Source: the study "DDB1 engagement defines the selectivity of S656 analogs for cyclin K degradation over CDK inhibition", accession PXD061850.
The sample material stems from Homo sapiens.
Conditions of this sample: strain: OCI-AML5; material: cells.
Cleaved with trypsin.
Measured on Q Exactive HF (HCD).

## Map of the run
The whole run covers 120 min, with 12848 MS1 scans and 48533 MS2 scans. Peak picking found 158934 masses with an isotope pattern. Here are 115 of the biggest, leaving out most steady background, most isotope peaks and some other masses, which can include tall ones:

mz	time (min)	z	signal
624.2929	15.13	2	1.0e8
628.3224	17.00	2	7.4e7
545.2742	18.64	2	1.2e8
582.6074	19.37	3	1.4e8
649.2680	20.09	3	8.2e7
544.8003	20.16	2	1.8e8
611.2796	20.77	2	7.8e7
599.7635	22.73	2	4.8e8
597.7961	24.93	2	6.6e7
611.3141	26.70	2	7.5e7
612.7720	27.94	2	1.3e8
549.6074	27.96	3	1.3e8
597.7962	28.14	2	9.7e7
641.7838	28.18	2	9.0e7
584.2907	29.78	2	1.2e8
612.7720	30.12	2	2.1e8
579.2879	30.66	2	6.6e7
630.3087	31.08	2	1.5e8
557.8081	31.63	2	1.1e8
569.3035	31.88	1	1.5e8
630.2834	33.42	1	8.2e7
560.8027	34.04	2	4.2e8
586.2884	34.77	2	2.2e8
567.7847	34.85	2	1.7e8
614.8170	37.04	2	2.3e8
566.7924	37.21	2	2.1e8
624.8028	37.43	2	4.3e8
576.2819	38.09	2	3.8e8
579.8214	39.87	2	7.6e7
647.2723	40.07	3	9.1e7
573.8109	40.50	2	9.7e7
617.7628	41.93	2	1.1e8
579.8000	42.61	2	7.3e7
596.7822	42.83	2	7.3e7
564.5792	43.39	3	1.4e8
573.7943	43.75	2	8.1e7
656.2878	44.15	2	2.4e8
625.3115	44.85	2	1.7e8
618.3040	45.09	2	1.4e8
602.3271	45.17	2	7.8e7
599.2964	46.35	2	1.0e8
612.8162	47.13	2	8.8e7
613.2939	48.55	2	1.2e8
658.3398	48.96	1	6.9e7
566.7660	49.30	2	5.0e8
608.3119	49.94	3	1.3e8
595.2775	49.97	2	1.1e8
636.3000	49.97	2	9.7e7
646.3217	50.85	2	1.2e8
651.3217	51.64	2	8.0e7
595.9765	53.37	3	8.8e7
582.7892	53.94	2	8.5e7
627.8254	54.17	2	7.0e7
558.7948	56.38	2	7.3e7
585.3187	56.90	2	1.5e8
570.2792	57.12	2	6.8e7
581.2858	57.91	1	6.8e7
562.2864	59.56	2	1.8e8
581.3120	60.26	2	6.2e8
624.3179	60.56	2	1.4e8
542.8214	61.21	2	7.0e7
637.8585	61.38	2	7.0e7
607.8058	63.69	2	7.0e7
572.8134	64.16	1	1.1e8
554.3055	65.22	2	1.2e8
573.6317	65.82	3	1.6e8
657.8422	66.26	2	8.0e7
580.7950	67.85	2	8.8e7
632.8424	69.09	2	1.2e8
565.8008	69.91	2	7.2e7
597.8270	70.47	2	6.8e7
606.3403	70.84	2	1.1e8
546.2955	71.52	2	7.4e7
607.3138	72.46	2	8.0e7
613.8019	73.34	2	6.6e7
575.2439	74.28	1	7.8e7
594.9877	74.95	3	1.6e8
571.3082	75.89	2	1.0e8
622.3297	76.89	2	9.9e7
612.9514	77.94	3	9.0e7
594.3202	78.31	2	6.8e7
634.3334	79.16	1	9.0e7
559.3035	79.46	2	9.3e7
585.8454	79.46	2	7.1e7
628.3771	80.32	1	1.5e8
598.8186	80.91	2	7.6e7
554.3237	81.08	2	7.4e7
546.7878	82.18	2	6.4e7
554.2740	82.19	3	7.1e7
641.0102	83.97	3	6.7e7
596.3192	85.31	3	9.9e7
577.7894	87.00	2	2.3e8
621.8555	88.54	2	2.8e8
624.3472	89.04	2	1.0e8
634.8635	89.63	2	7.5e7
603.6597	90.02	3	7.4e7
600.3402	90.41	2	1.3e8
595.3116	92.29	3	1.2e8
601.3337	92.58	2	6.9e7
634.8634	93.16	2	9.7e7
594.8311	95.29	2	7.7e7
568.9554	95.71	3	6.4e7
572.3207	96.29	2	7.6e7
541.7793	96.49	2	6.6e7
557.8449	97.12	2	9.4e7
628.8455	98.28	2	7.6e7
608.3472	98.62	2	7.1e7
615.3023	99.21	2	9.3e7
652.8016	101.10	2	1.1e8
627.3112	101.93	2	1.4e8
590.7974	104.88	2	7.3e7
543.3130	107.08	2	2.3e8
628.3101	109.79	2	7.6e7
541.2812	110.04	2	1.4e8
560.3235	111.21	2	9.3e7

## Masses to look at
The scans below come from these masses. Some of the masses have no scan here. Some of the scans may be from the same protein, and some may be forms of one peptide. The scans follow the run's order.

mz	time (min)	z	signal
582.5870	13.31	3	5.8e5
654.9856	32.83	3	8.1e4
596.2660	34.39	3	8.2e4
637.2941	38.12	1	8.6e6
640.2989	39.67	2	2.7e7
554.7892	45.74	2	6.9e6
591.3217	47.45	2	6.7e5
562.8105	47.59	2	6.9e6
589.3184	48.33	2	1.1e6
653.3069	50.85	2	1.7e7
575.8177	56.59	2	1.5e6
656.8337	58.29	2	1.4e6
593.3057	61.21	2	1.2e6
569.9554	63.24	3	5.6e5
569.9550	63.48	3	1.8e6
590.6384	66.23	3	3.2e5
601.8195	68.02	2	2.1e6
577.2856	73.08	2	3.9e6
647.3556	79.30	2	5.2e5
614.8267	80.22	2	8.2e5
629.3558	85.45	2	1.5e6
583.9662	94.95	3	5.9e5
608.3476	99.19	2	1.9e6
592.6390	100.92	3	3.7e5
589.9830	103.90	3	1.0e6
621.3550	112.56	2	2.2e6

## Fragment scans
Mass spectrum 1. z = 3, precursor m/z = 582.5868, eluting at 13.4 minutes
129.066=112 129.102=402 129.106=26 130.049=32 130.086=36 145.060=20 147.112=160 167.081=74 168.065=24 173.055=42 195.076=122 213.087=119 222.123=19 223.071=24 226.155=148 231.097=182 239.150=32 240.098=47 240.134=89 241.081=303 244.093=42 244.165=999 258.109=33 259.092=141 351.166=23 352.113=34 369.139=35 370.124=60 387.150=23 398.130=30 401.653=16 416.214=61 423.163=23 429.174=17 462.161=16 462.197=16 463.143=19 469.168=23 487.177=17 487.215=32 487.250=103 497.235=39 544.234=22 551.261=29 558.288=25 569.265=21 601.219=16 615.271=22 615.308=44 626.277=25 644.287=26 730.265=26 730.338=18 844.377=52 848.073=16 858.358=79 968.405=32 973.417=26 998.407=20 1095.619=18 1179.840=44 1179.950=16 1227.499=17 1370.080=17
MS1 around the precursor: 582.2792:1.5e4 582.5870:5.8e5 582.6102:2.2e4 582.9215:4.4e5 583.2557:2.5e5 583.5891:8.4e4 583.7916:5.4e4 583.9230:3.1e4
Matched peaks:
y1+ +K: 147.112
y2+ +P: 244.165
y4+ +GD: 416.214
y5+ +A: 487.250
y6+ +A: 558.288
y7+ +G: 615.308
y8+ +D: 730.338
y10+ +GG: 844.377
y11+ +E: 973.417
y11++: 487.215
y12++ +K: 551.261
b2+ +EE: 259.092
y1-H2O+: 129.102
y1-NH3+: 130.086
y2-H2O+: 226.155
b2-H2O+: 241.081
b3-H2O+: 370.124
b9-H2O+: 998.407
a2+: 231.097
int(GA): 129.066
int(GD-CO): 145.060
int(GD): 173.055
int(DP): 213.087
int(EQ-H2O): 240.098
int(EGG): 244.093
int(EQ): 258.109
int(EEQ-H2O): 369.139
int(EEQ): 387.150
Leading candidate: EEEEQKEGGDGAAGDPK
ID confidence: near certain, 99%
Could also be: none

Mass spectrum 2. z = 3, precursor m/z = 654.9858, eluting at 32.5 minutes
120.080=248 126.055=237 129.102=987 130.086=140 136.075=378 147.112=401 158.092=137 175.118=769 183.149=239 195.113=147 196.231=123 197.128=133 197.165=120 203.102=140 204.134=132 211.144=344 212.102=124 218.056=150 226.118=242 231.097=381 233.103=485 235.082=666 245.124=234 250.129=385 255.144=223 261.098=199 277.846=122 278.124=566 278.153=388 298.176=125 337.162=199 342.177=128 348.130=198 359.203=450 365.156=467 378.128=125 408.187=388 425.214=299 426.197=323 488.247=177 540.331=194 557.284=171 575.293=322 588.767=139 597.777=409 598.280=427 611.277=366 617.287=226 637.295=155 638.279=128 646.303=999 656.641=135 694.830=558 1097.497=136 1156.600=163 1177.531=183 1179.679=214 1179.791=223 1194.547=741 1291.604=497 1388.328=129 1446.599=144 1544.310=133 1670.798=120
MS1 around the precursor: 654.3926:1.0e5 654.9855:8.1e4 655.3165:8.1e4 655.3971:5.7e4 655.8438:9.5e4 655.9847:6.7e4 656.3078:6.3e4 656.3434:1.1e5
Matched peaks:
y1+ +R: 175.118
y3+ +PS: 359.203
y4+ +E: 488.247
y5+ +E: 617.287
y9+: 1097.497
y10+ +P: 1194.547
y10++: 597.777
y11+ +P: 1291.604
y11++: 646.303
y12++ +P: 694.830
b2+ +(+26)-NH: 278.124
b3+ +S: 365.156
b5+ +PL: 575.293
y1-NH3+: 158.092
y2-NH3+: 245.124
y3-NH3+: 342.177
y10-H2O++: 588.767
y11-H2O++: 637.295
b2-NH3+: 261.098
b3-NH3+: 348.130
b5-H2O+: 557.284
b8-NH3++: 425.214
a2+: 250.129
a3+: 337.162
int(PL-CO): 183.149
int(PP): 195.113
int(PL): 211.144
int(PQ): 226.118
int(SPL): 298.176
y10++ iso1: 598.280
Leading candidate: (+26)-NHSPLPPPQTNHEEPSR
ID confidence: very likely, 90%
Could also be: none

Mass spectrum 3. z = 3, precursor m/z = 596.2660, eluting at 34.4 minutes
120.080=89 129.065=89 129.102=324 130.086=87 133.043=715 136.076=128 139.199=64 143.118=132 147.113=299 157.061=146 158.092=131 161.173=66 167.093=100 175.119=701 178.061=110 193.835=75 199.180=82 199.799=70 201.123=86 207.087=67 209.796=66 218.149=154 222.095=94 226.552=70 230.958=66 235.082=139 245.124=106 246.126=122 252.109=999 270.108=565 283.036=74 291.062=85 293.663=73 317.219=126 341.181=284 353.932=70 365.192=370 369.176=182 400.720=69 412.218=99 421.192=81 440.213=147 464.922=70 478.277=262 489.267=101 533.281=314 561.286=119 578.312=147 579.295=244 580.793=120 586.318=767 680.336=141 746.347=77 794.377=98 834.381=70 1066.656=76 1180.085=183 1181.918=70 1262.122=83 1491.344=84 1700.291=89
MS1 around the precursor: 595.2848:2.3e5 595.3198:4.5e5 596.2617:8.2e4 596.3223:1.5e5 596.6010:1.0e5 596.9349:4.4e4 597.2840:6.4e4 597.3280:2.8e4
Matched peaks:
y1+ +K: 147.113
y2+ +A: 218.149
y3+ +V: 317.219
y5+ +GD: 489.267
y6+ +P: 586.318
y6++: 293.663
y7+ +C(cam): 746.347
b2+ +(cam)-GH: 252.109
b3+ +I: 365.192
b4+ +I: 478.277
b6+ +SD: 680.336
b8+ +GG: 794.377
y1-H2O+: 129.102
y1-NH3+: 130.086
y2-NH3+: 201.123
int(PGD): 270.108
int(PGDV): 369.176
int(PGDVA): 440.213
imm. C(cam): 133.043
Leading candidate: (cam)-GHIISDGGC(cam)SC(cam)PGDVAK
ID confidence: toss-up, 60%
Could also be: GH(cam)IISDGGC(cam)SC(cam)PGDVAK - long shot, 15%; other - long shot, 25%
The site of the modification is ambiguous.

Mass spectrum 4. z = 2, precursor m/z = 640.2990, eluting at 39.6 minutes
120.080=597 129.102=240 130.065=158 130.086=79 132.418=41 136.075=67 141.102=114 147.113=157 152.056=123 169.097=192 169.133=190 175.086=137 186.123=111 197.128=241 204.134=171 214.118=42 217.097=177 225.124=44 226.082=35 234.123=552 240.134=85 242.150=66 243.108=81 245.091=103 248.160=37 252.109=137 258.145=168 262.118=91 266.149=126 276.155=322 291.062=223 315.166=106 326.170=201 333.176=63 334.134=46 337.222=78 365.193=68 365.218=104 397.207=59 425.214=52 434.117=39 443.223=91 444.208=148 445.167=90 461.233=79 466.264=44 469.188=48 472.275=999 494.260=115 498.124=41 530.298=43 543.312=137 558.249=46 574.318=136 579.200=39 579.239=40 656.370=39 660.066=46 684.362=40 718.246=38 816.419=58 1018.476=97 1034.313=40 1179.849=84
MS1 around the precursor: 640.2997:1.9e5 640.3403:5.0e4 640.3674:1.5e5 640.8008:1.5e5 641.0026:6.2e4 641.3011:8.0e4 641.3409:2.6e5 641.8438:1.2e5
Matched peaks:
y1+ +K: 147.113
y2+ +G: 204.134
y3+ +E: 333.176
y4+ +Q: 461.233
y5+ +L: 574.318
y7+ +NQ: 816.419
y9+ +SD: 1018.476
b2+ +NF: 262.118
y1-H2O+: 129.102
y1-NH3+: 130.086
y2-H2O+: 186.123
y3-H2O+: 315.166
y4-H2O+: 443.223
y4-NH3+: 444.208
y6-H2O+: 684.362
b2-NH3+: 245.091
a2+: 234.123
int(SDNQ): 445.167
imm. F: 120.080
Leading candidate: NFSDNQLQEGK
ID confidence: near certain, 99%
Could also be: none

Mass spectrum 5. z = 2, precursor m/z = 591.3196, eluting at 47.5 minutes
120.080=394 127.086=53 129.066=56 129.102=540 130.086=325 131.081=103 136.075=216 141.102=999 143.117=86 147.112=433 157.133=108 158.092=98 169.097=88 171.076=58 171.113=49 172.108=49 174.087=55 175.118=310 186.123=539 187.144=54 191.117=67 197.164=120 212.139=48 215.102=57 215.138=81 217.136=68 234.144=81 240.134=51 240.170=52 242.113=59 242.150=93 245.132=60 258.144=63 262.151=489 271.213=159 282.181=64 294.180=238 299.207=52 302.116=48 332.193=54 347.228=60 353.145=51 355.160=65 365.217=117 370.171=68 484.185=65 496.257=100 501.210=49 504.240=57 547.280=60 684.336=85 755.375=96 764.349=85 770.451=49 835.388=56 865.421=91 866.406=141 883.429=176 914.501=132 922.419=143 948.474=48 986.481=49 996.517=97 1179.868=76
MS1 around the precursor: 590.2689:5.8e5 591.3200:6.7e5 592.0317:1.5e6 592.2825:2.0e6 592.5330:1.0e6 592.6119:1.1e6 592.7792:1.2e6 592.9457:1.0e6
Matched peaks:
y1+ +K: 147.112
y2+ +F: 294.180
y3+ +A: 365.217
y4+ +M: 496.257
y6+ +ST: 684.336
y7+ +A: 755.375
y8+ +Q: 883.429
y9+ +I: 996.517
b1+ +(cam)-K: 186.123
b2+ +I: 299.207
y1-H2O+: 129.102
y1-NH3+: 130.086
y8-H2O+: 865.421
y8-NH3+: 866.406
b2-NH3+: 282.181
a2+: 271.213
imm. F: 120.080
Leading candidate: (cam)-KIQASTMAFK
ID confidence: likely, 80%
Could also be: K(cam)IQASTMAFK - long shot, 5%
The site of the modification is ambiguous.

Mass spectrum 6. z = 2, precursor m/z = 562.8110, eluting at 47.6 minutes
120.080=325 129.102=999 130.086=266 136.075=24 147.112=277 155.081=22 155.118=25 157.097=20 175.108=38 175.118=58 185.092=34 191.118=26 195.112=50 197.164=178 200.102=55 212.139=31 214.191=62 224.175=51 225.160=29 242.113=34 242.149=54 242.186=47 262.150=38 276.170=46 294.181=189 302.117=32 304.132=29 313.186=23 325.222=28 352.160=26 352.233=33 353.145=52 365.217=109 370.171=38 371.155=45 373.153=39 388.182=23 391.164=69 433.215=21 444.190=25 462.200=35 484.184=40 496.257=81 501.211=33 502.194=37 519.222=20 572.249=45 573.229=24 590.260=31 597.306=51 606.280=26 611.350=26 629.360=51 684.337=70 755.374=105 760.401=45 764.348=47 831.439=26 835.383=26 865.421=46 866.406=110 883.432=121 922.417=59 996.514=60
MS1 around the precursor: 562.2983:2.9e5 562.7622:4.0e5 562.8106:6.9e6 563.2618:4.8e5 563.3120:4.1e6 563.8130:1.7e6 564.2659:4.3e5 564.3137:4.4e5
Matched peaks:
y1+ +K: 147.112
y2+ +F: 294.181
y3+ +A: 365.217
y4+ +M: 496.257
y5+ +T: 597.306
y6+ +S: 684.337
y7+ +A: 755.374
y8+ +Q: 883.432
y9+ +I: 996.514
b2+ +KI: 242.186
b6+: 629.360
b7+ +M: 760.401
b8+ +A: 831.439
y1-H2O+: 129.102
y1-NH3+: 130.086
y2-H2O+: 276.170
y8-H2O+: 865.421
y8-NH3+: 866.406
y8-H2O++: 433.215
b2-H2O+: 224.175
b2-NH3+: 225.160
b3-H2O+: 352.233
b6-H2O+: 611.350
a2+: 214.191
int(QA): 200.102
int(IQ): 242.149
int(TMA): 304.132
int(IQA): 313.186
int(QAST): 388.182
int(ASTM): 391.164
imm. F: 120.080
Leading candidate: KIQASTMAFK
ID confidence: near certain, 99%
Could also be: none
Another precursor seems to contribute: TTSAGTGGMWR [z=2] - y1+ 175.118, y5+ 606.280, y7+ 764.348, y8+ 835.383, y9+ 922.417

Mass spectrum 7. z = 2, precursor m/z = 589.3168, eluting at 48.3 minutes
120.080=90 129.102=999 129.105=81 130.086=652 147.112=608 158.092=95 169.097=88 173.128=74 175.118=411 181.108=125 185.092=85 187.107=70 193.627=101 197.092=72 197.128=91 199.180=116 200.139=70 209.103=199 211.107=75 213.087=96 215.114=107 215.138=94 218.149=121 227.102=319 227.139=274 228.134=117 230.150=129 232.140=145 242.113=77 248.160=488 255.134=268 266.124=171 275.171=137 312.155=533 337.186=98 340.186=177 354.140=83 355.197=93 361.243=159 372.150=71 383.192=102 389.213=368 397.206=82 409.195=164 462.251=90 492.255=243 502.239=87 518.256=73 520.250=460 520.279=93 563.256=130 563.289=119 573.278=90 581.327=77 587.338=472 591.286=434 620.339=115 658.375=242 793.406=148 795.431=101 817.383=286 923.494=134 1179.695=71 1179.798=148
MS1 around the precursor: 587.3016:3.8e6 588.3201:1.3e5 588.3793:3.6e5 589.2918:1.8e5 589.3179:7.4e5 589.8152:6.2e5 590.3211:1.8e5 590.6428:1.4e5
Matched peaks:
y1+ +K: 147.112
y2+ +T: 248.160
y3+ +L: 361.243
y5+ +PE: 587.338
y6+ +A: 658.375
y7+ +H: 795.431
y9+ +GA: 923.494
y9++: 462.251
b2+ +(+26)-LD: 255.134
b3+ +G: 312.155
b4+ +A: 383.192
b5+ +H: 520.250
b6+ +A: 591.286
b8+ +PE: 817.383
b8++: 409.195
y1-H2O+: 129.102
y1-NH3+: 130.086
y2-H2O+: 230.150
y7-H2O++: 389.213
b5-H2O+: 502.239
b6-H2O+: 573.278
a2+: 227.139
a4+: 355.197
a5+: 492.255
a6+: 563.289
int(AP): 169.097
int(AH-CO): 181.108
int(LT-H2O): 197.128
int(AH): 209.103
int(LT): 215.138
int(PE): 227.102
int(GAH): 266.124
int(PEL): 340.186
Leading candidate: (+26)-LDGAHAPELTK
ID confidence: very likely, 90%
Could also be: none

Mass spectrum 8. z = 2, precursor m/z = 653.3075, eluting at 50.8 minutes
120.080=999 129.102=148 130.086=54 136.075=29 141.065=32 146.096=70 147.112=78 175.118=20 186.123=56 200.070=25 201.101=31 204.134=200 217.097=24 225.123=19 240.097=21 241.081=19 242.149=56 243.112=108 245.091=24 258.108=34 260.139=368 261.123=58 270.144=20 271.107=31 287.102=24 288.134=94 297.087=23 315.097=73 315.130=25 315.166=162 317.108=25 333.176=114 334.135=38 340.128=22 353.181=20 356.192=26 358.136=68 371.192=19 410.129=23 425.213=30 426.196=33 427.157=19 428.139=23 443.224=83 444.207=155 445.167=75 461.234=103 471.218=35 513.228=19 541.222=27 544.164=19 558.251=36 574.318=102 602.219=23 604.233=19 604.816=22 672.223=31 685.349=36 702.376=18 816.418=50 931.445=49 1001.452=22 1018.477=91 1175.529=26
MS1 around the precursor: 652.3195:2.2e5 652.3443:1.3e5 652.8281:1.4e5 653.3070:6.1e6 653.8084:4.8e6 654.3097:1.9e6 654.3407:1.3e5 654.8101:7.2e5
Relative to scan 4, this peptide measures about 26.02 Da heavier. Recurring here: scan 4's y1+, y2+, y3+, y4+, y5+, y7+ and y9+. Moved by the same mass: scan 4's b2+ to 288.134.
Matched peaks:
y1+ +K: 147.112
y2+ +G: 204.134
y3+ +E: 333.176
y4+ +Q: 461.234
y5+ +L: 574.318
y6+ +Q: 702.376
y7+ +N: 816.418
y8+ +D: 931.445
y9+ +S: 1018.477
b1+ +(+26)-N: 141.065
b2+ +F: 288.134
b5+ +SDN: 604.233
y1-H2O+: 129.102
y1-NH3+: 130.086
y2-H2O+: 186.123
y3-H2O+: 315.166
y4-H2O+: 443.224
y4-NH3+: 444.207
y6-NH3+: 685.349
y9-NH3+: 1001.452
b2-NH3+: 271.107
b3-NH3+: 358.136
a2+: 260.139
int(QE-H2O): 240.097
int(QL): 242.149
int(QE): 258.108
int(QEG): 315.130
int(SDN): 317.108
int(LQE-H2O): 353.181
int(NQL): 356.192
int(LQE): 371.192
int(SDNQ): 445.167
int(DNQL): 471.218
imm. F: 120.080
Leading candidate: (+26)-NFSDNQLQEGK
ID confidence: very likely, 90%
Could also be: none

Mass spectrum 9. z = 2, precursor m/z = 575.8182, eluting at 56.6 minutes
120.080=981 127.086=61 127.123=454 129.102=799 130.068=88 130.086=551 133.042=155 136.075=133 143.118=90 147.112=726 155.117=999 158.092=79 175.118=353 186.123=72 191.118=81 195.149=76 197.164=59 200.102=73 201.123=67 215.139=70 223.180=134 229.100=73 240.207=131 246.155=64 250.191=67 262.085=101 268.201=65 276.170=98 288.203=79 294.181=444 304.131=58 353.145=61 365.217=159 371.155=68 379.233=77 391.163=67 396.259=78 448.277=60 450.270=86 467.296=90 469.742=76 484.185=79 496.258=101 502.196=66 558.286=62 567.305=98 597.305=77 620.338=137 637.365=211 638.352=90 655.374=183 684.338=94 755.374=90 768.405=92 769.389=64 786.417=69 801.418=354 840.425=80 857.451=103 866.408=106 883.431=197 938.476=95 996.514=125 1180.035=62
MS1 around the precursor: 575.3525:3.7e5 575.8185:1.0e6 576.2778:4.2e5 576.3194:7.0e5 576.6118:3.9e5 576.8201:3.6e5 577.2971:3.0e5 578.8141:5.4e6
Relative to scan 6, the neutral mass is about 26.01 Da heavier. Recurring here: scan 6's y2+, y3+, y4+, y5+, y6+, y7+, y8+ and y9+. Moved by the same mass: scan 6's b2+ to 268.201, b6+ to 655.374, b7+ to 786.417, b8+ to 857.451.
Matched peaks:
y1+ +K: 147.112
y2+ +F: 294.181
y3+ +A: 365.217
y4+ +M: 496.258
y5+ +T: 597.305
y6+ +S: 684.338
y7+ +A: 755.374
y8+ +Q: 883.431
y9+ +I: 996.514
b1+ +(+26)-K: 155.117
b2+ +I: 268.201
b3+ +Q: 396.259
b4+ +A: 467.296
b6+ +ST: 655.374
b7+ +M: 786.417
b8+ +A: 857.451
y1-H2O+: 129.102
y1-NH3+: 130.086
y2-H2O+: 276.170
y8-NH3+: 866.408
b2-H2O+: 250.191
b3-NH3+: 379.233
b4-NH3+: 450.270
b6-H2O+: 637.365
b6-NH3+: 638.352
b7-H2O+: 768.405
b7-NH3+: 769.389
b8-NH3+: 840.425
a1+: 127.123
a2+: 240.207
p-NH3++: 567.305
int(QA): 200.102
int(TMA): 304.131
int(ASTM): 391.163
imm. F: 120.080
Leading candidate: (+26)-KIQASTMAFK
ID confidence: very likely, 90%
Could also be: none

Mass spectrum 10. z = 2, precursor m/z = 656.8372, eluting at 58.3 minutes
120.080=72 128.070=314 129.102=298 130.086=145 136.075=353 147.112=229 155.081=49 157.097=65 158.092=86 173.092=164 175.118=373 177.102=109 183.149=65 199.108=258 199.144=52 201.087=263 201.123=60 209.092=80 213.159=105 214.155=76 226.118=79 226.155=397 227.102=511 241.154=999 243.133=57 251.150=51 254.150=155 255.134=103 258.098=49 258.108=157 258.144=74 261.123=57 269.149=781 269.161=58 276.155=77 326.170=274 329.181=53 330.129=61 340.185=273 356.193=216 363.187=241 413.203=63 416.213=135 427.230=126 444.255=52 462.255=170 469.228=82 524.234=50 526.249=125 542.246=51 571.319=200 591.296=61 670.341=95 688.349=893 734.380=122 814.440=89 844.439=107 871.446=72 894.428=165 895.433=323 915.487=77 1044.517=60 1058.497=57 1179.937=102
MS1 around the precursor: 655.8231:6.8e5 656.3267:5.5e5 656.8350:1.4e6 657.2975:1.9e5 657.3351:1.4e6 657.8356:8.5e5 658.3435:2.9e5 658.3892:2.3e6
Matched peaks:
y1+ +K: 147.112
y2+ +E: 276.155
y3+ +S: 363.187
y4+ +V: 462.255
y5+ +E: 591.296
y6+ +P: 688.349
y8+ +GV: 844.439
y10+ +AE: 1044.517
b2+ +(+26)-LE: 269.149
b3+ +A: 340.185
b4+ +E: 469.228
b5+ +G: 526.249
y1-H2O+: 129.102
y1-NH3+: 130.086
y2-H2O+: 258.144
y6-H2O+: 670.341
a2+: 241.154
int(GVP): 254.150
int(AEG): 258.108
int(VPE): 326.170
int(EAE): 330.129
int(PEVS): 413.203
int(PEVSE): 542.246
Leading candidate: (+26)-LEAEGVPEVSEK
ID confidence: very likely, 90%
Could also be: none

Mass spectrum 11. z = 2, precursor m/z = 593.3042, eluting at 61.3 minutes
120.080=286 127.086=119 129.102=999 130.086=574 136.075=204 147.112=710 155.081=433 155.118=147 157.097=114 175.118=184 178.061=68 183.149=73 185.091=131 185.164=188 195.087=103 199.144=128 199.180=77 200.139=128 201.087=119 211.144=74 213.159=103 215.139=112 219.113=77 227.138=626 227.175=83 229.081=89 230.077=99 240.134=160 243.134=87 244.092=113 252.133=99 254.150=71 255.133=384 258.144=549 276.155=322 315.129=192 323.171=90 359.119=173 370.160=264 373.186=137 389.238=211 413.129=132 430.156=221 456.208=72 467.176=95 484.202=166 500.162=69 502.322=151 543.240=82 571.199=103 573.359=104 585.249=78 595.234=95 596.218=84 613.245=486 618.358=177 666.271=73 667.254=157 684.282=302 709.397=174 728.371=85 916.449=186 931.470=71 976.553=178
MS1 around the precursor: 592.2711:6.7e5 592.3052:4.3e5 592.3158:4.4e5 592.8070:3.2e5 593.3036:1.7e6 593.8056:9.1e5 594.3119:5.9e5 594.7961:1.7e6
Matched peaks:
y1+ +K: 147.112
y2+ +E: 276.155
y3+ +I: 389.238
y4+ +L: 502.322
y5+ +A: 573.359
y8+ +DNE: 931.470
b2+ +(+26)-LD: 255.133
b3+ +D: 370.160
b4+ +N: 484.202
b5+ +E: 613.245
b6+ +A: 684.282
y1-H2O+: 129.102
y1-NH3+: 130.086
y2-H2O+: 258.144
b4-NH3+: 467.176
b5-H2O+: 595.234
b5-NH3+: 596.218
b6-H2O+: 666.271
b6-NH3+: 667.254
a2+: 227.138
a4+: 456.208
a5+: 585.249
int(LI-CO): 199.180
int(EA): 201.087
int(IE-CO): 215.139
int(LI): 227.175
int(DN): 230.077
int(IE): 243.134
int(NE): 244.092
int(NEA): 315.129
int(DNE): 359.119
int(DNEA): 430.156
Leading candidate: (+26)-LDDNEALIEK
ID confidence: very likely, 90%
Could also be: none

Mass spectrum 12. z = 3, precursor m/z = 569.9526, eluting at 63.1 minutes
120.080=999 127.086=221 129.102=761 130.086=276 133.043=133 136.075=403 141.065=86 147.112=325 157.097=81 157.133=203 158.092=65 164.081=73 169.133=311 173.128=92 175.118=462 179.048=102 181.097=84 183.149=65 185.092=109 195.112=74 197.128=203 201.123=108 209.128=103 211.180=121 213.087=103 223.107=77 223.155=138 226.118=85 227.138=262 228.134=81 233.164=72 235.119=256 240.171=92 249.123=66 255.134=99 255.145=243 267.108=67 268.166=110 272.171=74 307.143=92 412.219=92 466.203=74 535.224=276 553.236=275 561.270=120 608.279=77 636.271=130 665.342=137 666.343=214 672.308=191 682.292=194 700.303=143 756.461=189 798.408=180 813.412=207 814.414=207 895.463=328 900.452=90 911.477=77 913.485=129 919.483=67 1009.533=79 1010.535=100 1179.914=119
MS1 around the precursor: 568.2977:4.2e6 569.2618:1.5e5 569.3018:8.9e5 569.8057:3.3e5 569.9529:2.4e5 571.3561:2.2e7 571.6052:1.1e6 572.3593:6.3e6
Matched peaks:
y1+ +K: 147.112
y7+: 798.408
y8+ +P: 895.463
b1+ +(+26)-H: 164.081
b2+ +A: 235.119
b5+ +SSG: 466.203
b6+ +S: 553.236
b7+ +F: 700.303
y1-H2O+: 129.102
y1-NH3+: 130.086
b6-H2O+: 535.224
b7-H2O+: 682.292
a7+: 672.308
int(PSANEH): 636.271
imm. F: 120.080
Leading candidate: (+26)-HASSGSFLPSANEHLK
ID confidence: very likely, 85%
Could also be: other - long shot, 15%

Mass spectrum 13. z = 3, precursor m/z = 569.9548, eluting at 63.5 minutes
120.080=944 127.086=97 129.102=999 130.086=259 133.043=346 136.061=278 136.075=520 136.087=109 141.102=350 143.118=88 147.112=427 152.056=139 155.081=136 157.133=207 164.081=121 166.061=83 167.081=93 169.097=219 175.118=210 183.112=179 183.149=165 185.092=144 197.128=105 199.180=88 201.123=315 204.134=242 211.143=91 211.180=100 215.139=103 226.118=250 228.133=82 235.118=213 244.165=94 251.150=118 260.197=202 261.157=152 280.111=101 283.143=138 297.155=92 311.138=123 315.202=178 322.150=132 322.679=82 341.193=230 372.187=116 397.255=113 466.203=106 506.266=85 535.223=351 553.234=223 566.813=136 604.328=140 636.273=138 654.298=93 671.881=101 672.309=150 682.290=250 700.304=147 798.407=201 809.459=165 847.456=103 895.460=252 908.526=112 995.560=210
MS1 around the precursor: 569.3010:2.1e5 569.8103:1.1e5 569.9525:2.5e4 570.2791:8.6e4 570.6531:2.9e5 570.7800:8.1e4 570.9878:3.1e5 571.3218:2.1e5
The same precursor as scan 12 and at about the same time. Shared peaks include scan 12's b1+, b2+, b5+, b6+, b7+, y1+, y7+ and y8+.
Matched peaks:
y1+ +K: 147.112
y2+ +L: 260.197
y3+ +H: 397.255
y7+: 798.407
y8+ +P: 895.460
b1+ +(+26)-H: 164.081
b2+ +A: 235.118
b3+ +S: 322.150
b5+ +SG: 466.203
b6+ +S: 553.234
b7+ +F: 700.304
y1-H2O+: 129.102
y1-NH3+: 130.086
b6-H2O+: 535.223
b7-H2O+: 682.290
a1+: 136.087
a7+: 672.309
int(PSANEH): 636.273
imm. F: 120.080
Leading candidate: (+26)-HASSGSFLPSANEHLK
ID confidence: very likely, 90%
Could also be: none

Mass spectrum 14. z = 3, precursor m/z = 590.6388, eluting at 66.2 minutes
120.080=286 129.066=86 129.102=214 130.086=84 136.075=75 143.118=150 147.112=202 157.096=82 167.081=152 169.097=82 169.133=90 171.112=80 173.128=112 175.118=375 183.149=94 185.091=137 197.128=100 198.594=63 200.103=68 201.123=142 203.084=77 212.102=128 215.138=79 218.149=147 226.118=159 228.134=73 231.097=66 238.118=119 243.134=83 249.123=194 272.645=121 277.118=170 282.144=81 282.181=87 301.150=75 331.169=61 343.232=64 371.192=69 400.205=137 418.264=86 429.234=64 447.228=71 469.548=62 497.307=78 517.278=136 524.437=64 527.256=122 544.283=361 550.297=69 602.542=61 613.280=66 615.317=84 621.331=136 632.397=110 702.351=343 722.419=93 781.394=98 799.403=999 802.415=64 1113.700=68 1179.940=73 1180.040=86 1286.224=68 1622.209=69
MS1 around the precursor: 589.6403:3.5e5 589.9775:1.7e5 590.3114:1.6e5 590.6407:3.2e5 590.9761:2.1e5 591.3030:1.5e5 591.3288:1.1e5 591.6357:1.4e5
Matched peaks:
y1+ +R: 175.118
y4+ +QGS: 447.228
y5+ +P: 544.283
y5++: 272.645
y6+ +A: 615.317
y7+ +S: 702.351
y8+ +P: 799.403
y8++: 400.205
b4+: 429.234
y5-NH3+: 527.256
y8-H2O+: 781.394
b2-H2O+: 169.097
b3-H2O+: 282.181
int(TAQ): 301.150
Leading candidate: VSLEETAQLPSAPQGSR
ID confidence: very likely, 90%
Could also be: none

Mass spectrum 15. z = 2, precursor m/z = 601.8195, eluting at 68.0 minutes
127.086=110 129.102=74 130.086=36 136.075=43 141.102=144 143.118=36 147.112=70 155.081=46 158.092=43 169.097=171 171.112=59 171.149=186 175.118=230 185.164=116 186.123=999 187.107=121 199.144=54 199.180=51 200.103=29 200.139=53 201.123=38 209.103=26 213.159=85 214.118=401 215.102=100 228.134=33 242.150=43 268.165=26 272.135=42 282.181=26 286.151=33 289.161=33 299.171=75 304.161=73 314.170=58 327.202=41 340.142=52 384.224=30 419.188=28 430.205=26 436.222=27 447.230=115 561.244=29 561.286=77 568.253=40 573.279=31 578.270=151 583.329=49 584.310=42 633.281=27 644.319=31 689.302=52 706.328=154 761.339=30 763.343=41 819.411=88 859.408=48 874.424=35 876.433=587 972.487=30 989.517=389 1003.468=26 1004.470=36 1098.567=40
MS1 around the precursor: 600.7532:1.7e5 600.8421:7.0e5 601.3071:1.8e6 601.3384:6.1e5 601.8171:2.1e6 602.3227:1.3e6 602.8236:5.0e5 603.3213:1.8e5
Matched peaks:
y1+ +R: 175.118
y2+ +N: 289.161
y4+ +GT: 447.230
y5+ +M: 578.270
y6+ +Q: 706.328
y7+ +L: 819.411
y8+ +G: 876.433
y9+ +I: 989.517
b2+ +NV: 214.118
b3+ +I: 327.202
b4+ +G: 384.224
y1-NH3+: 158.092
y2-NH3+: 272.135
y4-NH3+: 430.205
y5-NH3+: 561.244
y6-NH3+: 689.302
y8-NH3+: 859.408
y9-NH3+: 972.487
a2+: 186.123
int(IG-CO): 143.118
int(IG): 171.112
int(VI-CO): 185.164
int(VI): 213.159
int(LQ): 242.150
int(GLQ): 299.171
Leading candidate: NVIGLQMGTNR
ID confidence: near certain, 99%
Could also be: none

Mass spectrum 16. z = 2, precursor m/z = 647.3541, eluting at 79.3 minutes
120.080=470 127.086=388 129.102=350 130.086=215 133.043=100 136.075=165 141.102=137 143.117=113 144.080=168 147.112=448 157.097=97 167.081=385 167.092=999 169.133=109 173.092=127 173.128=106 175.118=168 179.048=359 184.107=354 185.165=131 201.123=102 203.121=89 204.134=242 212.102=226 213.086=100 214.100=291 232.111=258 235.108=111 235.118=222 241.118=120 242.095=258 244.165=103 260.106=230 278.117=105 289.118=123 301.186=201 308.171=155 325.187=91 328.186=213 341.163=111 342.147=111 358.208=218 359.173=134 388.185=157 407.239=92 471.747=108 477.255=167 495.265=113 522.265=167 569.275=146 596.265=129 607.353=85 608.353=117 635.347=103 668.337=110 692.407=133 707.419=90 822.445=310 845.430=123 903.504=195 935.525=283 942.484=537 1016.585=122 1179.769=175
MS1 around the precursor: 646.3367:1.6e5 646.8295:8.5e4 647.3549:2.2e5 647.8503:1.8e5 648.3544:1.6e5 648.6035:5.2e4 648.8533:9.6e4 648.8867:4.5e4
Matched peaks:
y1+ +K: 147.112
y2+ +G: 204.134
y3+ +P: 301.186
y4+ +H(cam): 495.265
y5+ +L: 608.353
y6+ +V: 707.419
y7+ +D: 822.445
y8+ +I: 935.525
b2+ +QM: 260.106
b3+ +V: 359.173
y1-H2O+: 129.102
y1-NH3+: 130.086
y4-H2O+: 477.255
y9-H2O+: 1016.585
b2-H2O+: 242.095
b3-H2O+: 341.163
b3-NH3+: 342.147
b5-H2O+: 569.275
b6-H2O+: 668.337
a2+: 232.111
int(VID): 328.186
int(VLH(cam)): 407.239
int(DVLH(cam)): 522.265
Leading candidate: QMVIDVLH(cam)PGK
ID confidence: likely, 75%
Could also be: other - long shot, 25%

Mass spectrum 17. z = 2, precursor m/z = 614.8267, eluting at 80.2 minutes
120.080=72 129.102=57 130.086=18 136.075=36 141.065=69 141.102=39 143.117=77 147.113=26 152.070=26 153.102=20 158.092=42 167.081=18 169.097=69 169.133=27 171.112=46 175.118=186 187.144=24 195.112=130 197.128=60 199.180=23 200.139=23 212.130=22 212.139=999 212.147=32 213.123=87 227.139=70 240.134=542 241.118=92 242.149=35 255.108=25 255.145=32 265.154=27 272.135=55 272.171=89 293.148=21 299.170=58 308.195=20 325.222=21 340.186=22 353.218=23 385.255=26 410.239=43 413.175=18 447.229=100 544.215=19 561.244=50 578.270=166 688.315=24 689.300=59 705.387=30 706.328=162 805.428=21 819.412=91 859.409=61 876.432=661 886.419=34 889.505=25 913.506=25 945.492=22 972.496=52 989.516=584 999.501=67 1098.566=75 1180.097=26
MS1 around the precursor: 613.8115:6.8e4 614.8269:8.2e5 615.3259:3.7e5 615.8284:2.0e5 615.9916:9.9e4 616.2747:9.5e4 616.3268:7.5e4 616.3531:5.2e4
Compared with scan 15, this peptide measures about 26.01 Da heavier. The peaks in common include that scan's y1+, y4+, y5+, y6+, y7+, y8+ and y9+. Moved by the same mass: scan 15's b2+ to 240.134, b3+ to 353.218, b4+ to 410.239.
Matched peaks:
y1+ +R: 175.118
y4+ +GTN: 447.229
y5+ +M: 578.270
y6+ +Q: 706.328
y7+ +L: 819.412
y8+ +G: 876.432
y9+ +I: 989.516
b1+ +(+26)-N: 141.065
b2+ +V: 240.134
b3+ +I: 353.218
b4+ +G: 410.239
y1-NH3+: 158.092
y2-NH3+: 272.135
y5-NH3+: 561.244
y6-H2O+: 688.315
y6-NH3+: 689.300
y8-NH3+: 859.409
y9-NH3+: 972.496
a2+: 212.139
a3+: 325.222
int(IG-CO): 143.117
int(IG): 171.112
int(LQ): 242.149
int(GLQ): 299.170
Leading candidate: (+26)-NVIGLQMGTNR
ID confidence: very likely, 90%
Could also be: none

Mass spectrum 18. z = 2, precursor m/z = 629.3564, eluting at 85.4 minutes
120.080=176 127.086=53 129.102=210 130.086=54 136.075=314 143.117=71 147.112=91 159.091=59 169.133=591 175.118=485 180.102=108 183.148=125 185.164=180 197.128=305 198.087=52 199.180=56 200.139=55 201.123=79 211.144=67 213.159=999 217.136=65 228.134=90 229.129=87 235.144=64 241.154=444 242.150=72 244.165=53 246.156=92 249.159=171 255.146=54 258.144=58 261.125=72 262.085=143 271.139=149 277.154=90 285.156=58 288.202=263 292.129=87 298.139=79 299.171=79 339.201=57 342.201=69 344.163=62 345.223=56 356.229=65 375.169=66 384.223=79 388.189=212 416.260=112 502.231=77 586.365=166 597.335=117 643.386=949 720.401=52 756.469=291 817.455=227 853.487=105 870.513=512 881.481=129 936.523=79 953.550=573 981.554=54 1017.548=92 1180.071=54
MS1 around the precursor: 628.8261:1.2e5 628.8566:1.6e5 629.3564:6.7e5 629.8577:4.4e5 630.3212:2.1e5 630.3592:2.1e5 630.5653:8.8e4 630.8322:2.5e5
Matched peaks:
y1+ +R: 175.118
y2+ +A: 246.156
y3+ +V: 345.223
y4+ +A: 416.260
y6+ +GL: 586.365
y7+ +G: 643.386
y8+ +L: 756.469
y9+ +N: 870.513
y10+ +M(ox): 1017.548
b2+ +(+26)-TL: 241.154
b3+ +M(ox): 388.189
b4+ +N: 502.231
y2-NH3+: 229.129
y9-NH3+: 853.487
y10-CH4SO+: 953.550
a2+: 213.159
int(NL-CO): 200.139
int(NL): 228.134
int(GLA): 242.150
int(LM(ox)): 261.125
int(M(ox)N): 262.085
int(NLG): 285.156
int(GGLA): 299.171
int(LM(ox)N): 375.169
Leading candidate: (+26)-TLM(ox)NLGGLAVAR
ID confidence: very likely, 85%
Could also be: other - long shot, 15%

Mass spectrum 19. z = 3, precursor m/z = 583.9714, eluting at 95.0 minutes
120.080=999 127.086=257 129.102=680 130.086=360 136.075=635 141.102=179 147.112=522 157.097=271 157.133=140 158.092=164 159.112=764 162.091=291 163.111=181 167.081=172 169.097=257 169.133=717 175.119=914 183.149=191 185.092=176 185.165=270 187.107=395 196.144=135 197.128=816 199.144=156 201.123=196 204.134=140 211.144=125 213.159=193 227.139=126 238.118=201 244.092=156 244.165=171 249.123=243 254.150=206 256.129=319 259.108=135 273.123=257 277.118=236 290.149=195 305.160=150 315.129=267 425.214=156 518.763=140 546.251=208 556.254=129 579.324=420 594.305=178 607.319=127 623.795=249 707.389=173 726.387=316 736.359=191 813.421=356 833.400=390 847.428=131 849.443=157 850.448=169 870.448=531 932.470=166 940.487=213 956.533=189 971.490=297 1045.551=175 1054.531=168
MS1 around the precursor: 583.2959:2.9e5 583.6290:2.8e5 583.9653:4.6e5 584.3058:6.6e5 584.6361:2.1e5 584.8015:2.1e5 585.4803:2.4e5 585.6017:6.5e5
Matched peaks:
y1+ +K: 147.112
y4+ +HMM: 546.251
y7+ +SSL: 833.400
y8+ +V: 932.470
y9+ +L: 1045.551
b2+ +VS: 187.107
y1-H2O+: 129.102
y1-NH3+: 130.086
b2-H2O+: 169.097
b3-H2O+: 256.129
a2+: 159.112
Leading candidate: VSSVSSSALVSSLHMMK
ID confidence: very likely, 90%
Could also be: none

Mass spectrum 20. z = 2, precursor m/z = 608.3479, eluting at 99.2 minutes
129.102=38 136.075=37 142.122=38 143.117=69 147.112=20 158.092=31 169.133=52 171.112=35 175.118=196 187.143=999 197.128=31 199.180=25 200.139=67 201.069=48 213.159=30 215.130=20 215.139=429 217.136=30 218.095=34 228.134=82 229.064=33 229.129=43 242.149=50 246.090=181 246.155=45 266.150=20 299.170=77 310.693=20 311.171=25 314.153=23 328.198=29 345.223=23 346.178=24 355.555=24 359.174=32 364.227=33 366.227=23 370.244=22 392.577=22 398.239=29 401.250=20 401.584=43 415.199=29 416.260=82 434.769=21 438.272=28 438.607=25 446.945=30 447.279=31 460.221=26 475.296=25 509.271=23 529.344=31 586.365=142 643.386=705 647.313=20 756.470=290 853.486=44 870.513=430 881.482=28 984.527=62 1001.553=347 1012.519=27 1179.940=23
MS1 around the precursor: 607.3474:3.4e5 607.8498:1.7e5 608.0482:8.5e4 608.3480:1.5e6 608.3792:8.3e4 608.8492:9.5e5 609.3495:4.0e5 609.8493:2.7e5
Against scan 18, this peptide measures about 42.02 Da lighter. Shared peaks include that scan's y1+, y2+, y3+, y4+, y6+, y7+, y8+ and y9+. Moved by the same mass: that scan's b3+ to 346.178, b4+ to 460.221.
Matched peaks:
y1+ +R: 175.118
y2+ +A: 246.155
y3+ +V: 345.223
y4+ +A: 416.260
y5+ +L: 529.344
y6+ +G: 586.365
y7+ +G: 643.386
y8+ +L: 756.470
y9+ +N: 870.513
y10+ +M: 1001.553
b2+ +TL: 215.139
b3+ +M: 346.178
b4+ +N: 460.221
y1-NH3+: 158.092
y2-NH3+: 229.129
y3-NH3+: 328.198
y9-NH3+: 853.486
y10-NH3+: 984.527
b2-H2O+: 197.128
a2+: 187.143
int(LG-CO): 143.117
int(LG): 171.112
int(NL-CO): 200.139
int(MN-CO): 218.095
int(NL): 228.134
int(GLA): 242.149
int(MN): 246.090
int(GGLA): 299.170
int(LMN): 359.174
Leading candidate: TLMNLGGLAVAR
ID confidence: near certain, 99%
Could also be: none

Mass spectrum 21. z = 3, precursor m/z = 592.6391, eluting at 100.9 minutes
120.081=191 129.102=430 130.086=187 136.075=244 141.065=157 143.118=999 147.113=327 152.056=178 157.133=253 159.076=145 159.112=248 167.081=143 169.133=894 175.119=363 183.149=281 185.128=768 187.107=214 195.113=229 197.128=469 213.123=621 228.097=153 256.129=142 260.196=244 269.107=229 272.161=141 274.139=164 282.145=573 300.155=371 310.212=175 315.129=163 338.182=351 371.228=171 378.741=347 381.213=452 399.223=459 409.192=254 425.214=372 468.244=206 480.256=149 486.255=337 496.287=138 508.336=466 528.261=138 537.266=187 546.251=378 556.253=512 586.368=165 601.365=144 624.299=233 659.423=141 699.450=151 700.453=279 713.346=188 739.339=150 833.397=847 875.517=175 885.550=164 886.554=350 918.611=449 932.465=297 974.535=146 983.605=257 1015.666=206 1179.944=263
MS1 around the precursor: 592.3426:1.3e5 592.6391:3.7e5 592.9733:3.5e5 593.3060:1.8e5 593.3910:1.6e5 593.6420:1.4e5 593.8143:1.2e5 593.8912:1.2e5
Relative to scan 19, the neutral mass is about 26.00 Da heavier. Recurring here: that scan's y1+, y4+, y7+ and y8+.
Matched peaks:
y1+ +K: 147.113
y3+ +MM: 409.192
y4+ +H: 546.251
y7+ +SSL: 833.397
y8+ +V: 932.465
b2+ +(+26)-VS: 213.123
b3+ +S: 300.155
b4+ +V: 399.223
b5+ +S: 486.255
y1-H2O+: 129.102
y1-NH3+: 130.086
b2-H2O+: 195.113
b3-H2O+: 282.145
b4-H2O+: 381.213
b5-H2O+: 468.244
b8-H2O+: 713.346
a2+: 185.128
a3+: 272.161
a4+: 371.228
int(SSV-H2O): 256.129
int(SSV): 274.139
int(SLH): 338.182
int(SSLH): 425.214
Leading candidate: (+26)-VSSVSSSALVSSLHMMK
ID confidence: very likely, 90%
Could also be: none

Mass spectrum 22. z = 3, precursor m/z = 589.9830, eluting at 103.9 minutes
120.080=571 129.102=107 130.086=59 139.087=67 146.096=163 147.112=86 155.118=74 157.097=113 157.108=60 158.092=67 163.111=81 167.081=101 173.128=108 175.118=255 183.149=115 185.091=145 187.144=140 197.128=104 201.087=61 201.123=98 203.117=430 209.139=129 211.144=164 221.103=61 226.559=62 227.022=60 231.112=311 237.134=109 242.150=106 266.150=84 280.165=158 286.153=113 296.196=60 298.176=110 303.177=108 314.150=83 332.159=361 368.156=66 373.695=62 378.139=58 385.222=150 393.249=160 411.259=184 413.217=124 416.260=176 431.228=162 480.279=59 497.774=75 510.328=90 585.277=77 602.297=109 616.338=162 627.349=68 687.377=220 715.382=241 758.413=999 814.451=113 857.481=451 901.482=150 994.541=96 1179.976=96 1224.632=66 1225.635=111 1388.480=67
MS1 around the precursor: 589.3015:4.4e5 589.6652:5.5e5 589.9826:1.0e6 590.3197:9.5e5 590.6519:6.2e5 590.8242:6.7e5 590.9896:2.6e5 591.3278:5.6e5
Matched peaks:
y1+ +R: 175.118
y3+ +GA: 303.177
y4+ +L: 416.260
y6+ +AE: 616.338
y7+ +A: 687.377
y8+ +A: 758.413
y9+ +V: 857.481
y10+ +H: 994.541
y10++: 497.774
y12+ +TE: 1224.632
b2+ +(+26)-FG: 231.112
b3+ +T: 332.159
b4+ +V: 431.228
y1-H2O+: 157.108
y1-NH3+: 158.092
y3-NH3+: 286.153
b3-H2O+: 314.150
b4-H2O+: 413.217
b6-H2O+: 627.349
a1+: 146.096
a2+: 203.117
int(TV-CO): 173.128
int(AE): 201.087
int(TV): 201.123
int(HV-CO): 209.139
int(HV): 237.134
int(VAA): 242.150
int(TEH): 368.156
imm. F: 120.080
Leading candidate: (+26)-FGTVLTEHVAAAELGAR
ID confidence: very likely, 90%
Could also be: none

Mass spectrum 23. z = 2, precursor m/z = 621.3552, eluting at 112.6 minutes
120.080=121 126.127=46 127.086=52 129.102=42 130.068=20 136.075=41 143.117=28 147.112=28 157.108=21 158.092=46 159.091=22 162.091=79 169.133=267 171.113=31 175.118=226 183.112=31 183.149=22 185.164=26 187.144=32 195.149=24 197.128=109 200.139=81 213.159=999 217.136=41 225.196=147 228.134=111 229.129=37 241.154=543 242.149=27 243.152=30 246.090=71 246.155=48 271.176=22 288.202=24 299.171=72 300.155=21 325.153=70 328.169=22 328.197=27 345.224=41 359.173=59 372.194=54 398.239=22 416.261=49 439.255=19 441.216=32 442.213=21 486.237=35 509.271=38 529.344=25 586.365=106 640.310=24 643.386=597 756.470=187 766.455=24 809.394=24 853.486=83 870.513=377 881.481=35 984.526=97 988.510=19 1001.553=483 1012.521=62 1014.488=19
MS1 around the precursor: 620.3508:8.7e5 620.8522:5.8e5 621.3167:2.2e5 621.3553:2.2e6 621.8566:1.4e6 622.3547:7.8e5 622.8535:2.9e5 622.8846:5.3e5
Compared with scan 18, this peptide measures about 16.00 Da lighter. Recurring here: that scan's y1+, y2+, y3+, y4+, y6+, y7+, y8+ and y9+. Shifted by that mass: scan 18's b3+ to 372.194, b4+ to 486.237, y10+ to 1001.553.
Matched peaks:
y1+ +R: 175.118
y2+ +A: 246.155
y3+ +V: 345.224
y4+ +A: 416.261
y5+ +L: 529.344
y6+ +G: 586.365
y7+ +G: 643.386
y8+ +L: 756.470
y9+ +N: 870.513
y10+ +M: 1001.553
b2+ +(+26)-TL: 241.154
b3+ +M: 372.194
b4+ +N: 486.237
y1-H2O+: 157.108
y1-NH3+: 158.092
y2-NH3+: 229.129
y3-NH3+: 328.197
y9-NH3+: 853.486
y10-NH3+: 984.526
a2+: 213.159
int(LG-CO): 143.117
int(LG): 171.113
int(NL-CO): 200.139
int(NL): 228.134
int(GLA): 242.149
int(MN): 246.090
int(GGLA): 299.171
int(LMN): 359.173
Leading candidate: (+26)-TLMNLGGLAVAR
ID confidence: likely, 80%
Could also be: other - long shot, 20%

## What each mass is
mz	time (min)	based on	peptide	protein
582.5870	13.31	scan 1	EEEEQKEGGDGAAGDPK	PDAP1
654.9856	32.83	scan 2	(+26)-NHSPLPPPQTNHEEPSR	LCP2
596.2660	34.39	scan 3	(cam)-GHIISDGGC(cam)SC(cam)PGDVAK (uncertain)	GMPR2, if the peptide is right
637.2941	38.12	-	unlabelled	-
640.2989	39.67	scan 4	NFSDNQLQEGK	TAGLN2
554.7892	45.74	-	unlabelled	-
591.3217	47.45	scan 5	(cam)-KIQASTMAFK (site uncertain)	TAGLN2
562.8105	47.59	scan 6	KIQASTMAFK	TAGLN2
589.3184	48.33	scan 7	(+26)-LDGAHAPELTK	GLRX3
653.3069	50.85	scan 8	(+26)-NFSDNQLQEGK	TAGLN2
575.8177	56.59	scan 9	(+26)-KIQASTMAFK	TAGLN2
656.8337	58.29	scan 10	(+26)-LEAEGVPEVSEK	GLRX3
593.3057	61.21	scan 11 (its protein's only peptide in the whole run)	(+26)-LDDNEALIEK	SRP54 (rests on one peptide)
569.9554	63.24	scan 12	(+26)-HASSGSFLPSANEHLK	GLRX3
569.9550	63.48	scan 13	(+26)-HASSGSFLPSANEHLK	GLRX3
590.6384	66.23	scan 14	VSLEETAQLPSAPQGSR	PYM1
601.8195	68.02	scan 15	NVIGLQMGTNR	TAGLN2
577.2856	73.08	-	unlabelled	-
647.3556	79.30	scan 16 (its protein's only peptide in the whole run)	QMVIDVLH(cam)PGK (uncertain)	RPS24, if the peptide is right (rests on one peptide)
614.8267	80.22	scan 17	(+26)-NVIGLQMGTNR	TAGLN2
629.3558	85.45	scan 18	(+26)-TLM(ox)NLGGLAVAR	TAGLN2
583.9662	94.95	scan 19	VSSVSSSALVSSLHMMK	COPG2
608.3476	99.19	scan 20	TLMNLGGLAVAR	TAGLN2
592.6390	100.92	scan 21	(+26)-VSSVSSSALVSSLHMMK	COPG2
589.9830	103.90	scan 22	(+26)-FGTVLTEHVAAAELGAR	DNPH1
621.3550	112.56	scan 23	(+26)-TLMNLGGLAVAR (uncertain)	TAGLN2, if the peptide is right

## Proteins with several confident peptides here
- Scans 4, 5, 6, 8, 9, 15, 17, 18 and 20: 4 peptides of Transgelin-2 (TAGLN2, P37802). These scans cover residues 79-88, 128-139 and 161-182 of its 199 residues. Scan 23 may belong here too.
- Scans 7, 10, 12 and 13: 3 peptides of Glutaredoxin-3 (GLRX3, O76003). These scans cover residues 68-79, 100-110 and 115-130 of its 335 residues.